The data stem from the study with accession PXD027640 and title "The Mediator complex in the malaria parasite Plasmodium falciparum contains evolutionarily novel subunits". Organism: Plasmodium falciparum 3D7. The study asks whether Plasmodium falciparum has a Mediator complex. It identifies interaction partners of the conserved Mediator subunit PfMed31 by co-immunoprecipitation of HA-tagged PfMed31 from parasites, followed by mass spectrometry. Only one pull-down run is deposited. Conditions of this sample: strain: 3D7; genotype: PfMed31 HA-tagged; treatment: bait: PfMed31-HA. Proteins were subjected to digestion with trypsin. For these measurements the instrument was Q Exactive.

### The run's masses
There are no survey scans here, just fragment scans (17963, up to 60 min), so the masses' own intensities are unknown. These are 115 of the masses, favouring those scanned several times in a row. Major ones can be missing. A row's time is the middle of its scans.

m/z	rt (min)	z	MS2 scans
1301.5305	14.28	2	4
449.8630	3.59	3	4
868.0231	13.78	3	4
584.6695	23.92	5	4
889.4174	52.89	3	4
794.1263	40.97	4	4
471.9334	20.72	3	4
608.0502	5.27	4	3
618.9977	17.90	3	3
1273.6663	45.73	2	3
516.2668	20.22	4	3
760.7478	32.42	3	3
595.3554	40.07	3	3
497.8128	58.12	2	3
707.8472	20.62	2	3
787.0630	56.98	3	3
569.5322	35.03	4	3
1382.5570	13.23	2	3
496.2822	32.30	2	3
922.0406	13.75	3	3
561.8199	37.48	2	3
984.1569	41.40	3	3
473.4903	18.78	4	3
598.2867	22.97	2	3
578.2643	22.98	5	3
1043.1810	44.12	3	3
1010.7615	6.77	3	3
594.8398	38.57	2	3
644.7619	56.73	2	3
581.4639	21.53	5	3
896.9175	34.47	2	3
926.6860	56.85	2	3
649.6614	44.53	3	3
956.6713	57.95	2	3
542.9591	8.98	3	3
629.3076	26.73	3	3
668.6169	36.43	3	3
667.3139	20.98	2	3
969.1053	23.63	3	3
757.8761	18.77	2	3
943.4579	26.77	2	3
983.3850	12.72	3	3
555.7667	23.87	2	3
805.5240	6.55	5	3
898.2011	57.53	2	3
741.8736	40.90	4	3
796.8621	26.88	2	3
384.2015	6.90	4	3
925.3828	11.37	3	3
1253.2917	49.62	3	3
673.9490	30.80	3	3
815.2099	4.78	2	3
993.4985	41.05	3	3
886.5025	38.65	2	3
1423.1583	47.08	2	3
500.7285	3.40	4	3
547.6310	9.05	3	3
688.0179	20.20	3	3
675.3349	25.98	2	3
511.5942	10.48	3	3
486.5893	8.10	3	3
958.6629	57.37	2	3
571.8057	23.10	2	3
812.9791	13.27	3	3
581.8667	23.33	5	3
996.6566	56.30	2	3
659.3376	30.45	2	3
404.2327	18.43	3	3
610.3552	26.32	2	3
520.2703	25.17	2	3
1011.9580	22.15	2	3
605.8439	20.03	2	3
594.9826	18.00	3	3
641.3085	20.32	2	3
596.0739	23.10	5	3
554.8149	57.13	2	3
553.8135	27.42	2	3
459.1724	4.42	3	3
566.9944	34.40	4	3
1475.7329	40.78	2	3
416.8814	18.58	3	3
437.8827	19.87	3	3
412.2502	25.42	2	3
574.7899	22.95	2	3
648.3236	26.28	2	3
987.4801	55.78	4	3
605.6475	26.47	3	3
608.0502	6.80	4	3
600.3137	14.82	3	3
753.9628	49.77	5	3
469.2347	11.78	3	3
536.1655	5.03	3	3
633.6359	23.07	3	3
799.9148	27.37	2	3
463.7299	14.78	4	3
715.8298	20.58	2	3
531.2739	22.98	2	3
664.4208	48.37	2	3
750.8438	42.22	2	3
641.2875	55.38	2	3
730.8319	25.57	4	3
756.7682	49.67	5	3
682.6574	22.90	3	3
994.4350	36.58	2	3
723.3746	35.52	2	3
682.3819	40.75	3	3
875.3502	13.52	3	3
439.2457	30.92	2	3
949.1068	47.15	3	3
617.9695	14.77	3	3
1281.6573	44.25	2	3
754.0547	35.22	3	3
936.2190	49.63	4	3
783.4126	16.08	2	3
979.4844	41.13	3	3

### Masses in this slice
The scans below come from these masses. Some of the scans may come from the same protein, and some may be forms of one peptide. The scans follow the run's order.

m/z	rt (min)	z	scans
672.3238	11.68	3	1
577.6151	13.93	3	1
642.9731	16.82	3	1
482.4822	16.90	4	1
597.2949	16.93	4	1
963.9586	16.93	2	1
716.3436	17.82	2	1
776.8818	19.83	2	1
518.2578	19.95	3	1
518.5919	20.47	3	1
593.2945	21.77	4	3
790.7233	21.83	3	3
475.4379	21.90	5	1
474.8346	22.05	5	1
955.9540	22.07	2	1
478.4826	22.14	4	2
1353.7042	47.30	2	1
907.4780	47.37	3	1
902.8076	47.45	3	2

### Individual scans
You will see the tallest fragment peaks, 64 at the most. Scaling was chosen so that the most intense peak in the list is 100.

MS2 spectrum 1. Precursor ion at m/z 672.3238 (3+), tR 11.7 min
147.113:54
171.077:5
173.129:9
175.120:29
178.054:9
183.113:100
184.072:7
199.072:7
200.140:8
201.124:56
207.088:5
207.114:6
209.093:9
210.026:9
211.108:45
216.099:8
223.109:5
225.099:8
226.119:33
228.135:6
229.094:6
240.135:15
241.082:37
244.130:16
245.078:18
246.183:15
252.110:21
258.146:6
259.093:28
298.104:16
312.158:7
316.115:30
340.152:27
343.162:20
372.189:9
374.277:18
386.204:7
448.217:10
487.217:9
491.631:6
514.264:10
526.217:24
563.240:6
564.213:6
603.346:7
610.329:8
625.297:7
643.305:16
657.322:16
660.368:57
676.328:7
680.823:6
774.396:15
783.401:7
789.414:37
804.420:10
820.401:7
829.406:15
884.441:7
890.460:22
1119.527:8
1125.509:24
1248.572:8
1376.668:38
Potential peptides: {"[Gln->pyro-Glu]-QVEEGIKENDTEGNDKVK": "firm"}
From: Mature parasite-infected erythrocyte surface antigen (PF3D7_0500800, Q8I492)
Peak assignments:
mz,ion
147.113,y1+
183.113,a2+
211.108,b2+
240.135,internal KE-H2O
241.082,internal EE-H2O
244.130,internal DK
246.183,y2+
258.146,internal KE
259.093,internal EE
298.104,internal EEG-H2O
312.158,a3+
316.115,internal EEG
340.152,b3+
372.189,internal KEN
374.277,y3+
386.204,y7-H2O++
487.217,internal KEND
526.217,b5+
603.346,y5+
660.368,y6+
789.414,y7+
829.406,y15-H2O++
890.460,y8+
1119.527,y10+
1125.509,b10+
1248.572,y11+
1376.668,y12+

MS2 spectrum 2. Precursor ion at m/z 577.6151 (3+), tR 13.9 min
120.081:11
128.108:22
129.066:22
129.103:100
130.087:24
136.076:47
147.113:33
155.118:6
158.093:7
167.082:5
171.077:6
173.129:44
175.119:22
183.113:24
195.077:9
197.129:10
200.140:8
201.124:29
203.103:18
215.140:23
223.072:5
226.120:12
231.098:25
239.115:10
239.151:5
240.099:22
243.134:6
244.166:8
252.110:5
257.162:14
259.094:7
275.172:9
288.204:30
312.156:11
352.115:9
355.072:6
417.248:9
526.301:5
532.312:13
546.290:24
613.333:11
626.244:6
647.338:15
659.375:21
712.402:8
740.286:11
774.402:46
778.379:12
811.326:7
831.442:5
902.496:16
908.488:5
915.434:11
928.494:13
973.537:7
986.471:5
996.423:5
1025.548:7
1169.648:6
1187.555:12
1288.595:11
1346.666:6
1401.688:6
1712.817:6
Potential peptides: {"QQEEENAKDIEEIR": "good"}
From: Mature parasite-infected erythrocyte surface antigen (PF3D7_0500800, Q8I492)
Peak assignments:
mz,ion
158.093,y1-NH3+
175.119,y1+
239.115,b2-H2O+
240.099,b2-NH3+
288.204,y2+
417.248,y3+
546.290,y4+
626.244,b5-H2O+
659.375,y5+
740.286,b6-H2O+
774.402,y6+
811.326,b7-H2O+
902.496,y7+
973.537,y8+

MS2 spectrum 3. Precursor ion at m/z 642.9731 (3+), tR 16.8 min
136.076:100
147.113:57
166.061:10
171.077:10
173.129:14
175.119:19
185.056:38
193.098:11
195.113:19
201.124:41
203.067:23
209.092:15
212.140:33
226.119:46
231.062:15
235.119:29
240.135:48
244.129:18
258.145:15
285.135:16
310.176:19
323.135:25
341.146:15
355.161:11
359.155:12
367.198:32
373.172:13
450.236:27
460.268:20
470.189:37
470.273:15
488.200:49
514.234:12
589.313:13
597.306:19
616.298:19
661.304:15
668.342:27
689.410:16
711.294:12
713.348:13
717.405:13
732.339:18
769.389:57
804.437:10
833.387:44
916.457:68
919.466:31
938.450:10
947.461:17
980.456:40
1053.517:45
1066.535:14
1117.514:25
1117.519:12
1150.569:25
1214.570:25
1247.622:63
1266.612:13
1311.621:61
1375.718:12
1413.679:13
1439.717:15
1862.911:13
Potential peptides: {"DDKEKPPHFTAFM[Oxidation]GYK": "firm"}
From: 60S ribosomal protein L3 (PF3D7_1027800, Q8IJC6)
Peak assignments:
mz,ion
136.076,imm. Y
147.113,y1+
171.077,b3-H2O++
195.113,internal PP
203.067,a2+
231.062,b2+
235.119,internal PH
240.135,internal KE-H2O
244.129,internal DK
258.145,internal KE
285.135,internal HF
310.176,y2+
341.146,b3-H2O+
355.161,internal DKE-H2O
359.155,b3+
367.198,y3+
373.172,internal DKE
450.236,y4-CH4SO+
460.268,internal KPPH
470.189,b4-H2O+
488.200,b4+
514.234,y4+
597.306,y5-CH4SO+
616.298,b5+
661.304,y5+
668.342,y6-CH4SO+
713.348,b6+
732.339,y6+
769.389,y7-CH4SO+
833.387,y7+
916.457,y8-CH4SO+
919.466,a8+
947.461,b8+
980.456,y8+
1053.517,y9-CH4SO+
1117.514,y9+
1150.569,y10-CH4SO+
1214.570,y10+
1247.622,y11-CH4SO+
1266.612,b11+
1311.621,y11+
1375.718,y12-CH4SO+
1413.679,b12+
1439.717,y12+

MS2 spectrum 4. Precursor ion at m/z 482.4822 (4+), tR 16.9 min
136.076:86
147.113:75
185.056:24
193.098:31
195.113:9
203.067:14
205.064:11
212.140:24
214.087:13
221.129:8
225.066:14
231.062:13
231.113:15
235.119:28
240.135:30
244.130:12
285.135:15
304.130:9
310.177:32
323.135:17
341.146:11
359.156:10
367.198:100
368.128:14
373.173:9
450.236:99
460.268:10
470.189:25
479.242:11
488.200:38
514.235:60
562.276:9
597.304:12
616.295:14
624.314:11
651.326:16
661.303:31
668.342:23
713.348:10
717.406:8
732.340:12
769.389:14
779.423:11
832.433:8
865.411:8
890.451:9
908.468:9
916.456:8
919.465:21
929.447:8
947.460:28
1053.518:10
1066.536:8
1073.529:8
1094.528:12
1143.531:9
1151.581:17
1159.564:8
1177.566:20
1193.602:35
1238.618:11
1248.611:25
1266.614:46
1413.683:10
Same neutral mass as scan 3, in a different charge state and at about the same time. Recurring here: that scan's b11+, b12+, y1+, y2+, y3+, y4+, y5+ and y6+.
Potential peptides: {"DDKEKPPHFTAFM[Oxidation]GYK": "firm"}
From: 60S ribosomal protein L3 (PF3D7_1027800, Q8IJC6)
Peak assignments:
mz,ion
136.076,imm. Y
147.113,y1+
195.113,internal PP
203.067,a2+
205.064,internal M[Oxidation]G
231.062,b2+
235.119,internal PH
244.130,internal DK
285.135,internal HF
310.177,y2+
341.146,b3-H2O+
359.156,b3+
367.198,y3+
368.128,internal M[Oxidation]GY
373.173,y9+++
450.236,y4-CH4SO+
460.268,internal KPPH
470.189,b4-H2O+
479.242,internal PPHF
488.200,b4+
514.235,y4+
597.304,y5-CH4SO+
616.295,b5+
651.326,internal PPHFTA
661.303,y5+
668.342,y6-CH4SO+
713.348,b6+
732.340,y6+
769.389,y7-CH4SO+
916.456,y8-CH4SO+
919.465,a8+
929.447,b8-H2O+
947.460,b8+
1053.518,y9-CH4SO+
1066.536,a9+
1094.528,b9+
1177.566,b10-H2O+
1238.618,a11+
1248.611,b11-H2O+
1266.614,b11+
1413.683,b12+

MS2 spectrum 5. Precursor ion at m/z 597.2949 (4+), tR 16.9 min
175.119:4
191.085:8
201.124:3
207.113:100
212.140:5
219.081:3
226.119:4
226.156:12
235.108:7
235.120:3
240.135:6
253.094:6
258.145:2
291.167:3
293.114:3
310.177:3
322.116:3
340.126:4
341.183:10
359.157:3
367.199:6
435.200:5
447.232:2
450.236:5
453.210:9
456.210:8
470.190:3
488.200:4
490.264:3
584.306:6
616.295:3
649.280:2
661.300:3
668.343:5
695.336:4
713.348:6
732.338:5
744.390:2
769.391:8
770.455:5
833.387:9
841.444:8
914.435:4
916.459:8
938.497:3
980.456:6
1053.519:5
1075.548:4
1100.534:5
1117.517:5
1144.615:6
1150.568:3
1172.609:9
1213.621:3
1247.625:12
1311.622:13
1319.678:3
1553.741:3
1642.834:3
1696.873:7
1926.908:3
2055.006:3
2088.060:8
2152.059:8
Against scan 4, the neutral mass is about 459.25 Da heavier. Shared peaks include that scan's y2+, y3+, y5+ and y6+. Moved by the same mass: scan 4's b5+ to 1075.548 (b9+ here).
Potential peptides: {"SFPKDDKEKPPHFTAFM[Oxidation]GYK": "firm"}
From: 60S ribosomal protein L3 (PF3D7_1027800, Q8IJC6)
Peak assignments:
mz,ion
207.113,a2+
226.156,internal PK
235.108,b2+
235.120,internal PH
240.135,internal KE-H2O
258.145,internal KE
310.177,y2+
341.183,internal PKD
359.157,internal KDD
367.199,y3+
450.236,y4-CH4SO+
456.210,internal PKDD
488.200,internal DDKE
584.306,internal PKDDK
661.300,y5+
668.343,y6-CH4SO+
713.348,internal PKDDKE
732.338,y6+
769.391,y7-CH4SO+
833.387,y7+
916.459,y8-CH4SO+
980.456,y8+
1053.519,y9-CH4SO+
1075.548,b9+
1117.517,y9+
1150.568,y10-CH4SO+
1247.625,y11-CH4SO+
1311.622,y11+
1926.908,y16+
2055.006,y17+
2088.060,y18-CH4SO+
2152.059,y18+

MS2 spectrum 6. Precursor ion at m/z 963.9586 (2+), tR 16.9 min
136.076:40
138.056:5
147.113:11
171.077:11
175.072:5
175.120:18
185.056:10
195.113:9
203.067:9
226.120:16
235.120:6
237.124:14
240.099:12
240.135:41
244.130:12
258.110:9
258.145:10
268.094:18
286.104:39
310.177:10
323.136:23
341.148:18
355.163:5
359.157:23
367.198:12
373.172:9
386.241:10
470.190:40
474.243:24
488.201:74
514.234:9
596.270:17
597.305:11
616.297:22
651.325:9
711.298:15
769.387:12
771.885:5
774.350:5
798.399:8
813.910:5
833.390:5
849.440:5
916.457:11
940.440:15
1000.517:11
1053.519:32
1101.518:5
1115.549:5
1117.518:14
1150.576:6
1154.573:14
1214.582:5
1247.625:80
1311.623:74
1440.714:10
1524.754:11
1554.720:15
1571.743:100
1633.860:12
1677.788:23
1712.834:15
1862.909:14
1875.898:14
Same neutral mass as scan 4, at another charge and at about the same time. Shared peaks include that scan's b3+, b4+, b5+, y1+, y2+, y3+ and y4+.
Potential peptides: {"DDKEKPPHFTAFM[Oxidation]GYK": "firm"}
From: 60S ribosomal protein L3 (PF3D7_1027800, Q8IJC6)
Peak assignments:
mz,ion
136.076,imm. Y
147.113,y1+
203.067,a2+
310.177,y2+
341.148,b3-H2O+
355.163,internal DKE-H2O
359.157,b3+
367.198,y3+
373.172,internal DKE
386.241,internal KEK
470.190,b4-H2O+
488.201,b4+
514.234,y4+
597.305,y5-CH4SO+
616.297,b5+
651.325,internal PPHFTA
769.387,y7-CH4SO+
833.390,y7+
916.457,y8-CH4SO+
1053.519,y9-CH4SO+
1117.518,y9+
1150.576,y10-CH4SO+
1247.625,y11-CH4SO+
1311.623,y11+

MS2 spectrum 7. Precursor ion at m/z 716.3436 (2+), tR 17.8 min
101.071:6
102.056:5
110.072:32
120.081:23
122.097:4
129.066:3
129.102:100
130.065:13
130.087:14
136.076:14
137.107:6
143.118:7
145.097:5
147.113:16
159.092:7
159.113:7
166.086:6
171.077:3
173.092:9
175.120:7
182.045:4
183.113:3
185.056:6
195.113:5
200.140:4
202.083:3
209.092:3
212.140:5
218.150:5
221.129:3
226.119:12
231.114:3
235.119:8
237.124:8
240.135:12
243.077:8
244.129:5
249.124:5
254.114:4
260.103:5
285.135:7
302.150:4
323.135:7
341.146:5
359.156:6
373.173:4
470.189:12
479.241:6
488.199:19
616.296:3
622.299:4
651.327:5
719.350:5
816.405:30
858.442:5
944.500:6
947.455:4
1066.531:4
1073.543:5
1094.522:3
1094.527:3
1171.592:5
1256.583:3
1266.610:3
Against scan 3, this peptide measures about 495.22 Da lighter. Shared peaks include scan 3's b3+, b4+, b5+, b8+ and b11+. Shifted by that mass: scan 3's y9+ to 622.299 (y5+ here), y10+ to 719.350 (y6+ here), y11+ to 816.405 (y7+ here), y12+ to 944.500 (y8+ here).
Potential peptides: {"DDKEKPPHFTAF": "good"}
From: 60S ribosomal protein L3 (PF3D7_1027800, Q8IJC6)
Peak assignments:
mz,ion
102.056,imm. E
110.072,imm. H
120.081,imm. F
166.086,y1+
237.124,y2+
341.146,b3-H2O+
359.156,b3+
373.173,internal DKE
470.189,b4-H2O+
479.241,internal PPHF
488.199,b4+
616.296,b5+
622.299,y5+
651.327,internal PPHFTA
719.350,y6+
816.405,y7+
944.500,y8+
947.455,b8+
1066.531,a9+
1073.543,y9+
1094.527,b9+
1266.610,b11+

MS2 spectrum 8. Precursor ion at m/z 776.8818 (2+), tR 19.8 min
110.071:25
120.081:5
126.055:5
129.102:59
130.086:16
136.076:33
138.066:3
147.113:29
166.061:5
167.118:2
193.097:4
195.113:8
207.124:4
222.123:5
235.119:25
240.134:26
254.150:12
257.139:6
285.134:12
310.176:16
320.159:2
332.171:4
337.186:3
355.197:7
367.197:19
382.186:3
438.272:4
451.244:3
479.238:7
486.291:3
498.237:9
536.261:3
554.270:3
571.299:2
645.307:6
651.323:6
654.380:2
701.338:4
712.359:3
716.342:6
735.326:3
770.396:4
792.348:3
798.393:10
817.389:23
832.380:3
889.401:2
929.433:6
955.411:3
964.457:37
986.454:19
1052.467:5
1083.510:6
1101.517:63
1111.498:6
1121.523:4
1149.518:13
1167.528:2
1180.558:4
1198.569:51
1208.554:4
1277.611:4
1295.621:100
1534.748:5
Relative to scan 3, the neutral mass is about 374.15 Da lighter. Recurring here: scan 3's y1+, y2+ and y3+.
Potential peptides: {"EKPPHFTAFMGYK": "firm"}
From: 60S ribosomal protein L3 (PF3D7_1027800, Q8IJC6)
Peak assignments:
mz,ion
110.071,imm. H
120.081,imm. F
129.102,y1-H2O+
130.086,y1-NH3+
136.076,imm. Y
147.113,y1+
167.118,internal PP-CO
195.113,internal PP
207.124,internal PH-CO
235.119,internal PH
240.134,b2-H2O+
257.139,internal HF-CO
285.134,internal HF
310.176,y2+
320.159,internal FTA
332.171,internal PPH
337.186,b3-H2O+
355.197,b3+
367.197,y3+
382.186,internal PHF
479.238,internal PPHF
498.237,y4+
554.270,internal PHFTA
571.299,b5-H2O+
645.307,y5+
651.323,internal PPHFTA
701.338,internal PHFTAF
712.359,y12++
716.342,y6+
817.389,y7+
964.457,y8+
1083.510,y9-H2O+
1101.517,y9+
1180.558,y10-H2O+
1198.569,y10+
1277.611,y11-H2O+
1295.621,y11+

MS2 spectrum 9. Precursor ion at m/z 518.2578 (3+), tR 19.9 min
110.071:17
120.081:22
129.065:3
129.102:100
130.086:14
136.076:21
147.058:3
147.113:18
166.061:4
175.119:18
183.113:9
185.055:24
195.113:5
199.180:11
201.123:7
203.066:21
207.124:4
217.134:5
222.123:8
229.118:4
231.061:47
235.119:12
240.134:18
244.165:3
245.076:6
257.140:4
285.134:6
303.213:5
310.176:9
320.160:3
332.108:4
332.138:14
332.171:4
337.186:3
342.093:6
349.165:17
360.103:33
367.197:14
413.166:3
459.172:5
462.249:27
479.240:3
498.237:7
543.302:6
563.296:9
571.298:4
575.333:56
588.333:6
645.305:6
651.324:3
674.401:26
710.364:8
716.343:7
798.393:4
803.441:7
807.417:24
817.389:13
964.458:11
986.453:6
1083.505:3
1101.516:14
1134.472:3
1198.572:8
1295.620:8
Same neutral mass as scan 8, at another charge and at about the same time. The peaks in common include that scan's y4+, y5+, y6+, y7+, y8+, y9+, y10+ and y11+.
Potential peptides: {"EKPPHFTAFMGYK": "firm"}
From: 60S ribosomal protein L3 (PF3D7_1027800, Q8IJC6)
Peak assignments:
mz,ion
110.071,imm. H
120.081,imm. F
129.102,y1-H2O+
130.086,y1-NH3+
136.076,imm. Y
147.113,y1+
240.134,b2-H2O+
310.176,y2+
320.160,internal FTA
332.171,internal PPH
337.186,b3-H2O+
367.197,y3+
479.240,internal PPHF
498.237,y4+
571.298,b5-H2O+
645.305,y5+
651.324,internal PPHFTA
716.343,y6+
817.389,y7+
964.458,y8+
1083.505,y9-H2O+
1101.516,y9+
1198.572,y10+
1295.620,y11+

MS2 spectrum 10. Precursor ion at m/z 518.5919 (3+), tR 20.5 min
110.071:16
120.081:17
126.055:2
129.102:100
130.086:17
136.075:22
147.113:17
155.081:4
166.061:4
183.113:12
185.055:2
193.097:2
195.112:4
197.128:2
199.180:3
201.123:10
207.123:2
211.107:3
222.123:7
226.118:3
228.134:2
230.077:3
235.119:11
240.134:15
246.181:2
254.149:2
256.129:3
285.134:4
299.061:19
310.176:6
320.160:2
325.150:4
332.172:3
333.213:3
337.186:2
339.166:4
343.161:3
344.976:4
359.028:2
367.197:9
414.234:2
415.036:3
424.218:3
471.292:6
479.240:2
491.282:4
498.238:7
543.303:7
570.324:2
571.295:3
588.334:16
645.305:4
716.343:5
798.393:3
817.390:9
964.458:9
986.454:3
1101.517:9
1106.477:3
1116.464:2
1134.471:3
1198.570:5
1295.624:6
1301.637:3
Potential peptides: {"EKPPHFTAFMGYK at M+1": "firm"}
From: 60S ribosomal protein L3 (PF3D7_1027800, Q8IJC6)
Peak assignments:
mz,ion
110.071,imm. H
120.081,imm. F
129.102,y1-H2O+
130.086,y1-NH3+
136.075,imm. Y
147.113,y1+
240.134,b2-H2O+
310.176,y2+
320.160,internal FTA
332.172,internal PPH
337.186,b3-H2O+
367.197,y3+
479.240,internal PPHF
498.238,y4+
571.295,b5-H2O+
645.305,y5+
716.343,y6+
817.390,y7+
964.458,y8+
1101.517,y9+
1198.570,y10+
1295.624,y11+

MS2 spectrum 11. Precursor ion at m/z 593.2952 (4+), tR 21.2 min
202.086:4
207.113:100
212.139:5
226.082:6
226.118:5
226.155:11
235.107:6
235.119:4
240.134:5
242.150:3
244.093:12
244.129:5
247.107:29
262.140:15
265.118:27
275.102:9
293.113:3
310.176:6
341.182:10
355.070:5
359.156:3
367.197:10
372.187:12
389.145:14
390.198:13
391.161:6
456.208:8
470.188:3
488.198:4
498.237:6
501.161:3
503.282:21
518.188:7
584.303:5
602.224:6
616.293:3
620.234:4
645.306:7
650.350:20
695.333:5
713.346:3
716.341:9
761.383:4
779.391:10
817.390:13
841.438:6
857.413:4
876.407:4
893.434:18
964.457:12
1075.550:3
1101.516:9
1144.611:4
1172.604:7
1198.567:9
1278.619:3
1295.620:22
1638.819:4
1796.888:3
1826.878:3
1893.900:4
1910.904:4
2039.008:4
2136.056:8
Relative to scan 5, this peptide measures about 16.00 Da lighter. Shared peaks include that scan's b2+, b9+, y2+ and y3+. Moved by the same mass: scan 5's y5+ to 645.306, y6+ to 716.341, y7+ to 817.390, y8+ to 964.457, y9+ to 1101.516.
Potential peptides: {"SFPKDDKEKPPHFTAFMGYK": "firm"}
From: 60S ribosomal protein L3 (PF3D7_1027800, Q8IJC6)
Peak assignments:
mz,ion
207.113,a2+
226.155,internal PK
235.107,b2+
235.119,internal PH
244.129,internal KD
310.176,y2+
341.182,internal PKD
359.156,internal KDD
367.197,y3+
456.208,internal PKDD
488.198,internal DDKE
498.237,y4+
584.303,internal PKDDK
645.306,y5+
713.346,internal PKDDKE
716.341,y6+
817.390,y7+
964.457,y8+
1075.550,b9+
1101.516,y9+
1198.567,y10+
1295.620,y11+
1910.904,y16+
2039.008,y17+
2136.056,y18+
Further peaks fit a co-eluting peptide: EYNEFLQDK (2+, m/z 593.27): y2+ 262.140, b2+ 293.113, y3+ 390.198, y4+ 503.282, y5+ 650.350, y6+ 779.391, y7+ 893.434

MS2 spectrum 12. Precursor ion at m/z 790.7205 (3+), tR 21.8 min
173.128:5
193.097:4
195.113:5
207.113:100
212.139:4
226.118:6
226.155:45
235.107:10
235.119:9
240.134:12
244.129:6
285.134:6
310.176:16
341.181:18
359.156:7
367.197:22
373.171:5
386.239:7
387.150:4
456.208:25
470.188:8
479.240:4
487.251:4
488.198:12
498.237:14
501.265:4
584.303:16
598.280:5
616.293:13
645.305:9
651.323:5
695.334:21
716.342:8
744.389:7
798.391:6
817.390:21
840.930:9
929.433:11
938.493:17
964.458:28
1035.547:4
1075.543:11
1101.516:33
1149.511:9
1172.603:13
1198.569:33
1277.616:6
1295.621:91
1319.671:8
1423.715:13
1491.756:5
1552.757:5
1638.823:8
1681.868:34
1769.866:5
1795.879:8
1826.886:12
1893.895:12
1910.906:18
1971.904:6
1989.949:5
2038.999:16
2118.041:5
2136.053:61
Same neutral mass as scan 11, in a different charge state. Shared peaks include that scan's y7+, y8+, y9+, y10+, y11+, y16+, y17+ and y18+.
Potential peptides: {"SFPKDDKEKPPHFTAFMGYK": "firm"}
From: 60S ribosomal protein L3 (PF3D7_1027800, Q8IJC6)
Peak assignments:
mz,ion
195.113,internal PP
207.113,a2+
226.155,internal PK
235.107,b2+
235.119,internal PH
244.129,internal KD
285.134,internal HF
310.176,y2+
341.181,internal PKD
359.156,internal KDD
367.197,y3+
373.171,internal DKE
386.239,internal KEK
456.208,internal PKDD
479.240,internal PPHF
487.251,internal KDDK
488.198,internal DDKE
498.237,y4+
501.265,internal DKEK
584.303,internal PKDDK
645.305,y5+
651.323,internal PPHFTA
716.342,y6+
817.390,y7+
840.930,y14++
929.433,b8-H2O+
964.458,y8+
1075.543,b9+
1101.516,y9+
1198.569,y10+
1277.616,y11-H2O+
1295.621,y11+
1423.715,y12+
1552.757,y13+
1795.879,y15+
1893.895,y16-NH3+
1910.906,y16+
2038.999,y17+
2118.041,y18-H2O+
2136.053,y18+

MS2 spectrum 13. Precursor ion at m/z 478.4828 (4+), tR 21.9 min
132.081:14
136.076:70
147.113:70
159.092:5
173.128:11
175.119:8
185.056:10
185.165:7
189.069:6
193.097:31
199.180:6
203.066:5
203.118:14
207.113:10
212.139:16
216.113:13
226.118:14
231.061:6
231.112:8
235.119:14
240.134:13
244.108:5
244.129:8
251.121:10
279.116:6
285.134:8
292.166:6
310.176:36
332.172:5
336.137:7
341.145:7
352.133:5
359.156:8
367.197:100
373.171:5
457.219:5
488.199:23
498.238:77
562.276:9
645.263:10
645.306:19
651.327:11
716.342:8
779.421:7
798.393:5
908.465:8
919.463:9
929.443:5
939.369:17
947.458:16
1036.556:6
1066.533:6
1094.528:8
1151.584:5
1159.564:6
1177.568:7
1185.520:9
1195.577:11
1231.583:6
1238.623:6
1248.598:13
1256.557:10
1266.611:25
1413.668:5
Relative to scan 3, this peptide measures about 16.00 Da lighter. Shared peaks include scan 3's b3+, b4+, b8+, b11+, b12+, y1+, y2+ and y3+. Moved by the same mass: that scan's y4+ to 498.238, y5+ to 645.306, y6+ to 716.342.
Potential peptides: {"DDKEKPPHFTAFMGYK": "firm"}
From: 60S ribosomal protein L3 (PF3D7_1027800, Q8IJC6)
Peak assignments:
mz,ion
136.076,imm. Y
147.113,y1+
189.069,internal MG
203.066,a2+
231.061,b2+
235.119,internal PH
244.129,internal DK
251.121,internal FM-CO
279.116,internal FM
285.134,internal HF
292.166,y2-H2O+
310.176,y2+
332.172,internal PPH
336.137,internal FMG
341.145,b3-H2O+
352.133,internal MGY
359.156,b3+
367.197,y3+
373.171,internal DKE
457.219,internal HFTA
488.199,b4+
498.238,y4+
645.306,y5+
651.327,internal PPHFTA
716.342,y6+
919.463,a8+
929.443,b8-H2O+
947.458,b8+
1066.533,a9+
1094.528,b9+
1177.568,b10-H2O+
1195.577,b10+
1238.623,a11+
1248.598,b11-H2O+
1266.611,b11+
1413.668,b12+

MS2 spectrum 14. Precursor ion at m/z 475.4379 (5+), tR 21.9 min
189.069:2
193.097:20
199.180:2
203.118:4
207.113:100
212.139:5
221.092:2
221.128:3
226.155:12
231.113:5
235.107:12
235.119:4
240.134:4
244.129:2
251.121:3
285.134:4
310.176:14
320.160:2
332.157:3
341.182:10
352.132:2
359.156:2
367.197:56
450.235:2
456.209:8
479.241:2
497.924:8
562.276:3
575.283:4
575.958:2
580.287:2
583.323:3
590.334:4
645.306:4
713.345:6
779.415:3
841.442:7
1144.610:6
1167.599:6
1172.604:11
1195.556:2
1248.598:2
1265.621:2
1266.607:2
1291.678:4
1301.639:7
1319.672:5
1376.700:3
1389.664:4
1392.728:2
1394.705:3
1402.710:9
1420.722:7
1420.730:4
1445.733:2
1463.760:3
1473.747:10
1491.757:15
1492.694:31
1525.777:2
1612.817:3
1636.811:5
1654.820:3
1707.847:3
Potential peptides: {"SFPKDDKEKPPHFTAFMGYK at M+3": "fair"}
From: 60S ribosomal protein L3 (PF3D7_1027800, Q8IJC6), if the peptide is right
Peak assignments:
mz,ion
189.069,internal MG
193.097,internal GY-CO
207.113,a2+
221.092,internal GY
226.155,internal PK
235.107,b2+
235.119,internal PH
244.129,internal KD
285.134,internal HF
310.176,y2+
320.160,internal FTA
332.157,b3+
341.182,internal PKD
352.132,internal MGY
359.156,internal KDD
367.197,y3+
456.209,internal PKDD
479.241,internal PPHF
575.283,b5+
575.958,b15+++
580.287,internal PPHFT
645.306,y5+
713.345,internal PKDDKE
1172.604,b10+
1636.811,b14-H2O+
1654.820,b14+
1707.847,b15-H2O+

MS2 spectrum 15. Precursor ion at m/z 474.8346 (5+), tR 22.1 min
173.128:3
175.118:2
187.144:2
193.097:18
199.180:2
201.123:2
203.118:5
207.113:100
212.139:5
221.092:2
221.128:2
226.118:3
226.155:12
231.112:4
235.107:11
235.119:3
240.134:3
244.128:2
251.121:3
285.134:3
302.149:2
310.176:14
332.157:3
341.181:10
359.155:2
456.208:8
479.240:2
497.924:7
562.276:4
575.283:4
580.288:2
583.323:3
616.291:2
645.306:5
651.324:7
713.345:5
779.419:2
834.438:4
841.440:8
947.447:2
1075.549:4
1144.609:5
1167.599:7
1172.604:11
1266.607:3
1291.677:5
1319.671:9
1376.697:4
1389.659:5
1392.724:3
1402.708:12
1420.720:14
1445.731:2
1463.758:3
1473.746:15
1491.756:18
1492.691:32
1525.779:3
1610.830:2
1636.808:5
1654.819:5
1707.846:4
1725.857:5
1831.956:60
The same neutral mass as scan 12, in a different charge state and at about the same time. Shared peaks include that scan's b2+, b9+, y2+ and y5+.
Potential peptides: {"SFPKDDKEKPPHFTAFMGYK": "good"}
From: 60S ribosomal protein L3 (PF3D7_1027800, Q8IJC6)
Peak assignments:
mz,ion
207.113,a2+
235.107,b2+
310.176,y2+
332.157,b3+
341.181,internal PKD
359.155,internal KDD
456.208,internal PKDD
479.240,internal PPHF
575.283,b5+
580.288,internal PPHFT
645.306,y5+
651.324,internal PPHFTA
713.345,internal PKDDKE
947.447,b8+
1075.549,b9+
1172.604,b10+
1636.808,b14-H2O+
1654.819,b14+
1707.846,b15-H2O+
1725.857,b15+

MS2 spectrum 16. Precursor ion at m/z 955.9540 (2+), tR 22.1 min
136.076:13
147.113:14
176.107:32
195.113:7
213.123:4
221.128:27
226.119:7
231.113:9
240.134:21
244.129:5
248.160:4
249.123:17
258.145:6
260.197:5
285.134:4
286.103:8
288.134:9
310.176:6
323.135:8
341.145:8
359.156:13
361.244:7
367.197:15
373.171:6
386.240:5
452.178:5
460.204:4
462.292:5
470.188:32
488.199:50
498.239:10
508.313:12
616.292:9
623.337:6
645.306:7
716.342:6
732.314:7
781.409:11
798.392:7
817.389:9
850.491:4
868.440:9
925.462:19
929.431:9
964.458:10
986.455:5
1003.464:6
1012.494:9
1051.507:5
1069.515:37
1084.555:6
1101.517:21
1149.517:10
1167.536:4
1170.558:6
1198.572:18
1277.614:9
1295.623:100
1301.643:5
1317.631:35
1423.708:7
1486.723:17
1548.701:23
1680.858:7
The same neutral mass as scan 13, at another charge and at about the same time. Shared peaks include scan 13's b3+, b4+, y1+, y2+, y3+, y4+, y5+ and y6+.
Potential peptides: {"DDKEKPPHFTAFMGYK": "firm"}
From: 60S ribosomal protein L3 (PF3D7_1027800, Q8IJC6)
Peak assignments:
mz,ion
136.076,imm. Y
147.113,y1+
195.113,internal PP
221.128,internal FT-CO
231.113,internal FT-H2O
240.134,internal KE-H2O
244.129,internal DK
249.123,internal FT
258.145,internal KE
285.134,internal HF
310.176,y2+
341.145,b3-H2O+
359.156,b3+
367.197,y3+
373.171,internal DKE
386.240,internal KEK
460.204,a4+
470.188,b4-H2O+
488.199,b4+
498.239,y4+
616.292,b5+
645.306,y5+
716.342,y6+
817.389,y7+
964.458,y8+
1101.517,y9+
1198.572,y10+
1277.614,y11-H2O+
1295.623,y11+
1423.708,y12+
1680.858,y14+

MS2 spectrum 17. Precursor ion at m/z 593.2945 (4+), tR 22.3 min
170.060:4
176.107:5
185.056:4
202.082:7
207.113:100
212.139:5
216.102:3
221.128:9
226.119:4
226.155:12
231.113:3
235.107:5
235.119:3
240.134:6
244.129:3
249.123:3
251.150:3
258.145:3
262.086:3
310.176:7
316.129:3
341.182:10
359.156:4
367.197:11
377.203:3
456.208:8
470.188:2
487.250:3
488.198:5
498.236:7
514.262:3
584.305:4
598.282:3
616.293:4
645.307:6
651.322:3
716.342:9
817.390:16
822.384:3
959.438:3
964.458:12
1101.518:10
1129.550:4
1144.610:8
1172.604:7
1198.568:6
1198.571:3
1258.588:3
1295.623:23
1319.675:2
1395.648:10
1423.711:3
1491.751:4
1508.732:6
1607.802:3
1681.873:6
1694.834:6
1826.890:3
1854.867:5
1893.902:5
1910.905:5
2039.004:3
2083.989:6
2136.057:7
Same precursor as scan 11. Shared peaks include that scan's y7+, y8+, y9+, y10+, y11+, y16+, y17+ and y18+.
Potential peptides: {"SFPKDDKEKPPHFTAFMGYK": "firm"}
From: 60S ribosomal protein L3 (PF3D7_1027800, Q8IJC6)
Peak assignments:
mz,ion
207.113,a2+
221.128,internal FT-CO
226.155,internal PK
231.113,internal FT-H2O
235.107,b2+
235.119,internal PH
240.134,internal KE-H2O
244.129,internal KD
249.123,internal FT
258.145,internal KE
310.176,y2+
341.182,internal PKD
359.156,internal KDD
367.197,y3+
456.208,internal PKDD
487.250,internal KDDK
488.198,internal DDKE
498.236,y4+
584.305,internal PKDDK
645.307,y5+
651.322,internal PPHFTA
716.342,y6+
817.390,y7+
964.458,y8+
1101.518,y9+
1198.571,y10+
1295.623,y11+
1423.711,y12+
1910.905,y16+
2039.004,y17+
2136.057,y18+

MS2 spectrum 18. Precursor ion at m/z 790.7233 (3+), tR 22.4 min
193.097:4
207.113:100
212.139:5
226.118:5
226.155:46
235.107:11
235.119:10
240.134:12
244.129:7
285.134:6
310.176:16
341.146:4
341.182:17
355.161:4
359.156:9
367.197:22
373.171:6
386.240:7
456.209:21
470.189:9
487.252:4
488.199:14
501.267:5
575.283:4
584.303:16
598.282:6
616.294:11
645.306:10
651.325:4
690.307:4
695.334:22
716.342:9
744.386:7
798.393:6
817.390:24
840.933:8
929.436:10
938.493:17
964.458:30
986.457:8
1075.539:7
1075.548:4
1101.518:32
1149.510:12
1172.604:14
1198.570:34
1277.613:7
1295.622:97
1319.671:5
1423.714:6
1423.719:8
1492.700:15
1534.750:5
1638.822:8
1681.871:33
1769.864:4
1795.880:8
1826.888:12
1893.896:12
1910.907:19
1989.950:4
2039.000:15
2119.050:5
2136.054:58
Same neutral mass as scan 17, at another charge and at about the same time. Shared peaks include that scan's y8+, y9+, y10+, y11+, y12+, y16+, y17+ and y18+.
Potential peptides: {"SFPKDDKEKPPHFTAFMGYK": "firm"}
From: 60S ribosomal protein L3 (PF3D7_1027800, Q8IJC6)
Peak assignments:
mz,ion
207.113,a2+
226.155,internal PK
235.107,b2+
235.119,internal PH
244.129,internal KD
285.134,internal HF
310.176,y2+
341.182,internal PKD
355.161,internal DKE-H2O
359.156,internal KDD
367.197,y3+
373.171,internal DKE
386.240,internal KEK
456.209,internal PKDD
487.252,internal KDDK
488.199,internal DDKE
501.267,internal DKEK
575.283,b5+
584.303,internal PKDDK
645.306,y5+
651.325,internal PPHFTA
690.307,b6+
716.342,y6+
817.390,y7+
840.933,y14++
929.436,b8-H2O+
964.458,y8+
1075.539,b9+
1101.518,y9+
1198.570,y10+
1277.613,y11-H2O+
1295.622,y11+
1423.719,y12+
1534.750,y13-H2O+
1795.880,y15+
1893.896,y16-NH3+
1910.907,y16+
2039.000,y17+
2136.054,y18+

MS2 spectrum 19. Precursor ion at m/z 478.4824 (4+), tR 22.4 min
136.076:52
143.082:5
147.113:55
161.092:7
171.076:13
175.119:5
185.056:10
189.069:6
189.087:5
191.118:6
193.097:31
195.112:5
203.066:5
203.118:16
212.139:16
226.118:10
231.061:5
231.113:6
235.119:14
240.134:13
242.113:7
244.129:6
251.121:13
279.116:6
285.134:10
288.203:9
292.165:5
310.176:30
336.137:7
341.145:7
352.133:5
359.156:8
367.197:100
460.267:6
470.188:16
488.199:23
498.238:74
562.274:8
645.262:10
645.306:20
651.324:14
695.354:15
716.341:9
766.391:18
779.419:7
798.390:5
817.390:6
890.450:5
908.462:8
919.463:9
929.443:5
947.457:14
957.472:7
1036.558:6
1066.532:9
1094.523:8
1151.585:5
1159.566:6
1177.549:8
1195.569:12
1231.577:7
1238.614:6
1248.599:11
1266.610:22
Same precursor as scan 13. Recurring here: that scan's b10+, b11+, y1+, y2+, y3+, y4+, y5+ and y6+.
Potential peptides: {"DDKEKPPHFTAFMGYK": "firm"}
From: 60S ribosomal protein L3 (PF3D7_1027800, Q8IJC6)
Peak assignments:
mz,ion
136.076,imm. Y
147.113,y1+
171.076,b3-H2O++
189.069,internal MG
195.112,internal PP
203.066,a2+
231.061,b2+
235.119,internal PH
244.129,internal DK
251.121,internal FM-CO
279.116,internal FM
285.134,internal HF
292.165,y2-H2O+
310.176,y2+
336.137,internal FMG
341.145,b3-H2O+
352.133,internal MGY
359.156,b3+
367.197,y3+
460.267,internal KPPH
470.188,b4-H2O+
488.199,b4+
498.238,y4+
645.306,y5+
651.324,internal PPHFTA
716.341,y6+
817.390,y7+
919.463,a8+
929.443,b8-H2O+
947.457,b8+
1066.532,a9+
1094.523,b9+
1195.569,b10+
1238.614,a11+
1248.599,b11-H2O+
1266.610,b11+

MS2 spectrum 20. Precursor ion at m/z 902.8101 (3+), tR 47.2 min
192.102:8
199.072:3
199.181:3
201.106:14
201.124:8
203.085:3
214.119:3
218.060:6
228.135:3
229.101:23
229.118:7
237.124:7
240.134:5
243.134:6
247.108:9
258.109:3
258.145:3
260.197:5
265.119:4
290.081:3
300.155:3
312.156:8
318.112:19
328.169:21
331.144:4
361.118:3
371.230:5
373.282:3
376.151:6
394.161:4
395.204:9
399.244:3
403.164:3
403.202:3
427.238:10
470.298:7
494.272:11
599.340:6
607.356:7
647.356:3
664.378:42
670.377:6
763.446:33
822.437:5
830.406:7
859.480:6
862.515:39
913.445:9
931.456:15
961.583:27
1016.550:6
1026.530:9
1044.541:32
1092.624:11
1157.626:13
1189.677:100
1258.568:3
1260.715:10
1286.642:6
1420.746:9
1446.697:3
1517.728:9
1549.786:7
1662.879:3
Potential peptides: {"KEIVEAC[Carbamidomethyl]TIIEC[Carbamidomethyl]APMVVVGIVGYR": "good"}
From: 60S ribosomal protein L3 (PF3D7_1027800, Q8IJC6)
Peak assignments:
mz,ion
201.106,internal PM-CO
201.124,internal VE-CO
229.101,internal PM
229.118,internal VE
240.134,b2-H2O+
243.134,internal EI
258.145,b2+
290.081,internal EC[Carbamidomethyl]
300.155,internal VEA
328.169,internal PMV
361.118,internal EAC[Carbamidomethyl]
371.230,b3+
395.204,y3+
403.164,internal IEC[Carbamidomethyl]
427.238,internal PMVV
470.298,b4+
494.272,y4+
599.340,b5+
607.356,y5+
647.356,y6-NH3+
664.378,y6+
670.377,b6+
763.446,y7+
830.406,b7+
862.515,y8+
913.445,b8-H2O+
931.456,b8+
961.583,y9+
1016.550,a9+
1026.530,b9-H2O+
1044.541,b9+
1092.624,y10+
1157.626,b10+
1189.677,y11+
1260.715,y12+
1420.746,y13+
1446.697,b12+
1517.728,b13+
1549.786,y14+
1662.879,y15+

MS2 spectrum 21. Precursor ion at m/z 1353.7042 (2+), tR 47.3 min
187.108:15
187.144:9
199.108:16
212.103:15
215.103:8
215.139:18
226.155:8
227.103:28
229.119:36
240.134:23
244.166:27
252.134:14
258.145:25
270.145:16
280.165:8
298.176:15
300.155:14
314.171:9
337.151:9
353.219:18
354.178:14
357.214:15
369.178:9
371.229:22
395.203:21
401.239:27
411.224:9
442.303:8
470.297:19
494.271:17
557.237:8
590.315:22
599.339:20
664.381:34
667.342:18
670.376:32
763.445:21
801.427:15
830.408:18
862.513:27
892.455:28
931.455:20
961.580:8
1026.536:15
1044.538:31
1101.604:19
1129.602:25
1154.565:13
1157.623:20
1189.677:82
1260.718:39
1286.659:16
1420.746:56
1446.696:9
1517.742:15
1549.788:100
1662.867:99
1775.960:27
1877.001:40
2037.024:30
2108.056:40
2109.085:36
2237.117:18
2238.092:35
The same neutral mass as scan 20, in a different charge state and at about the same time. Recurring here: that scan's y7+, y8+, y9+, y11+, y12+, y13+, y14+ and y15+.
Potential peptides: {"KEIVEAC[Carbamidomethyl]TIIEC[Carbamidomethyl]APMVVVGIVGYR": "firm"}
From: 60S ribosomal protein L3 (PF3D7_1027800, Q8IJC6)
Peak assignments:
mz,ion
187.144,internal TI-CO
215.139,internal TI
229.119,internal VE
240.134,b2-H2O+
258.145,b2+
300.155,internal VEA
353.219,b3-H2O+
371.229,b3+
395.203,y3+
442.303,a4+
470.297,b4+
494.271,y4+
599.339,b5+
664.381,y6+
670.376,b6+
763.445,y7+
830.408,b7+
862.513,y8+
931.455,b8+
961.580,y9+
1026.536,b9-H2O+
1044.538,b9+
1157.623,b10+
1189.677,y11+
1260.718,y12+
1286.659,b11+
1420.746,y13+
1446.696,b12+
1517.742,b13+
1549.788,y14+
1662.867,y15+
1775.960,y16+
1877.001,y17+
2037.024,y18+
2108.056,y19+
2237.117,y20+

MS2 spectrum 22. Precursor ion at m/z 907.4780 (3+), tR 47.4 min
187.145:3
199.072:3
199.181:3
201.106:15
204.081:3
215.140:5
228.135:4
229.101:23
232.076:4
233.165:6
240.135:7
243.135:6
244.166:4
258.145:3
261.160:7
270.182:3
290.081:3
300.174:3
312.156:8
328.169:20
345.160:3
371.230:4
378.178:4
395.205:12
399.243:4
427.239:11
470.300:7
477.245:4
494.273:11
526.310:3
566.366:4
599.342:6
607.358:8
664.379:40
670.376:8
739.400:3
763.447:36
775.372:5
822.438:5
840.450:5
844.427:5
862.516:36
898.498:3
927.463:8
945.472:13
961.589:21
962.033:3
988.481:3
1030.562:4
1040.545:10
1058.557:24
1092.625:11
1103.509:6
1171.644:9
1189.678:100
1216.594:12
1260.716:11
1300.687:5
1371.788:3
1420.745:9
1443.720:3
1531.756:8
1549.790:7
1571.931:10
Compared with scan 20, this peptide measures about 14.00 Da heavier. The peaks in common include scan 20's y7+, y8+, y9+, y10+, y11+, y12+, y13+ and y14+. Moved by the same mass: scan 20's b7+ to 844.427, b8+ to 945.472, b9+ to 1058.557, b10+ to 1171.644, b13+ to 1531.756.
Potential peptides: {"KEIVEAC[Propionamide]TIIEC[Carbamidomethyl]APMVVVGIVGYR": "good"}
From: 60S ribosomal protein L3 (PF3D7_1027800, Q8IJC6)
Peak assignments:
mz,ion
187.145,internal TI-CO
201.106,internal PM-CO
204.081,internal C[Carbamidomethyl]A-CO
215.140,internal TI
229.101,internal PM
232.076,internal C[Carbamidomethyl]A
240.135,b2-H2O+
243.135,internal EI
258.145,b2+
270.182,internal VGI
290.081,internal EC[Carbamidomethyl]
300.174,b5++
328.169,internal PMV
371.230,b3+
378.178,y3-NH3+
395.205,y3+
427.239,internal PMVV
470.300,b4+
477.245,y4-NH3+
494.273,y4+
526.310,internal PMVVV
599.342,b5+
607.358,y5+
664.379,y6+
670.376,b6+
763.447,y7+
844.427,b7+
862.516,y8+
927.463,b8-H2O+
945.472,b8+
961.589,y9+
1030.562,a9+
1040.545,b9-H2O+
1058.557,b9+
1092.625,y10+
1171.644,b10+
1189.678,y11+
1260.716,y12+
1300.687,b11+
1420.745,y13+
1531.756,b13+
1549.790,y14+

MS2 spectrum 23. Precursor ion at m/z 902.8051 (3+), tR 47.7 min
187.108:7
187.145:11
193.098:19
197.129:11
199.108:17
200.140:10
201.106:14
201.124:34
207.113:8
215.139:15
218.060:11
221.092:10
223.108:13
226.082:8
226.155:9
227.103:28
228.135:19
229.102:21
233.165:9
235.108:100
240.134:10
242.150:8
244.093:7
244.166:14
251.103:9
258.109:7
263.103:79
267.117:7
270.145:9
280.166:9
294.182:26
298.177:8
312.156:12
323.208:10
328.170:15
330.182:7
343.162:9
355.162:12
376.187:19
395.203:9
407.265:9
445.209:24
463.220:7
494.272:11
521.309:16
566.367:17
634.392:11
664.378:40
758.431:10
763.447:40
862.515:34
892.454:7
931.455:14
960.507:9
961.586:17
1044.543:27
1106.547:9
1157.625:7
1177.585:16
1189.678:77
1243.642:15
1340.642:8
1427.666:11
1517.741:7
The same neutral mass as scan 21, in a different charge state and at about the same time. Recurring here: scan 21's b13+, y3+, y4+, y6+, y7+, y8+, y9+ and y11+.
Potential peptides: {"KEIVEAC[Carbamidomethyl]TIIEC[Carbamidomethyl]APMVVVGIVGYR": "good"}
From: 60S ribosomal protein L3 (PF3D7_1027800, Q8IJC6)
Peak assignments:
mz,ion
240.134,b2-H2O+
328.170,internal PMV
395.203,y3+
494.272,y4+
664.378,y6+
763.447,y7+
862.515,y8+
931.455,b8+
961.586,y9+
1044.543,b9+
1157.625,b10+
1189.678,y11+
1517.741,b13+

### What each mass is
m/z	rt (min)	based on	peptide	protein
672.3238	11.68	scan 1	[Gln->pyro-Glu]-QVEEGIKENDTEGNDKVK	Mature parasite-infected erythrocyte surface antigen (Q8I492)
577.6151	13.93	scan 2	QQEEENAKDIEEIR	Mature parasite-infected erythrocyte surface antigen (Q8I492)
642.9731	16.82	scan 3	DDKEKPPHFTAFM[Oxidation]GYK	60S ribosomal protein L3 (Q8IJC6)
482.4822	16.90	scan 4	DDKEKPPHFTAFM[Oxidation]GYK	60S ribosomal protein L3 (Q8IJC6)
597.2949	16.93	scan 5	SFPKDDKEKPPHFTAFM[Oxidation]GYK	60S ribosomal protein L3 (Q8IJC6)
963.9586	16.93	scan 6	DDKEKPPHFTAFM[Oxidation]GYK	60S ribosomal protein L3 (Q8IJC6)
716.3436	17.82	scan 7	DDKEKPPHFTAF	60S ribosomal protein L3 (Q8IJC6)
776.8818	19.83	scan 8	EKPPHFTAFMGYK	60S ribosomal protein L3 (Q8IJC6)
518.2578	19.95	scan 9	EKPPHFTAFMGYK	60S ribosomal protein L3 (Q8IJC6)
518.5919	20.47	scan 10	EKPPHFTAFMGYK at M+1	60S ribosomal protein L3 (Q8IJC6)
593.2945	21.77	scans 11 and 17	SFPKDDKEKPPHFTAFMGYK	60S ribosomal protein L3 (Q8IJC6)
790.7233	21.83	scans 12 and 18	SFPKDDKEKPPHFTAFMGYK	60S ribosomal protein L3 (Q8IJC6)
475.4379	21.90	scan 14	SFPKDDKEKPPHFTAFMGYK at M+3 (uncertain)	60S ribosomal protein L3 (Q8IJC6), if the peptide is right
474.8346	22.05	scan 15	SFPKDDKEKPPHFTAFMGYK	60S ribosomal protein L3 (Q8IJC6)
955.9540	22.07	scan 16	DDKEKPPHFTAFMGYK	60S ribosomal protein L3 (Q8IJC6)
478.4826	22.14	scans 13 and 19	DDKEKPPHFTAFMGYK	60S ribosomal protein L3 (Q8IJC6)
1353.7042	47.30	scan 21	KEIVEAC[Carbamidomethyl]TIIEC[Carbamidomethyl]APMVVVGIVGYR	60S ribosomal protein L3 (Q8IJC6)
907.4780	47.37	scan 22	KEIVEAC[Propionamide]TIIEC[Carbamidomethyl]APMVVVGIVGYR	60S ribosomal protein L3 (Q8IJC6)
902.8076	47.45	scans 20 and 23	KEIVEAC[Carbamidomethyl]TIIEC[Carbamidomethyl]APMVVVGIVGYR	60S ribosomal protein L3 (Q8IJC6)

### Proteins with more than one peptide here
- Scans 1 and 2: 2 peptides of Mature parasite-infected erythrocyte surface antigen (PF3D7_0500800, Q8I492). These scans cover residues 147-160 and 635-652 of its 1434 residues.
- Scans 3, 4, 5, 6, 7, 8, 9, 10, 11, 12, 13, 15, 16, 17, 18, 19, 20, 21, 22 and 23: 5 peptides of 60S ribosomal protein L3 (PF3D7_1027800, Q8IJC6). These scans cover residues 31-50 and 70-93 of its 386 residues. Scan 14 may belong here too.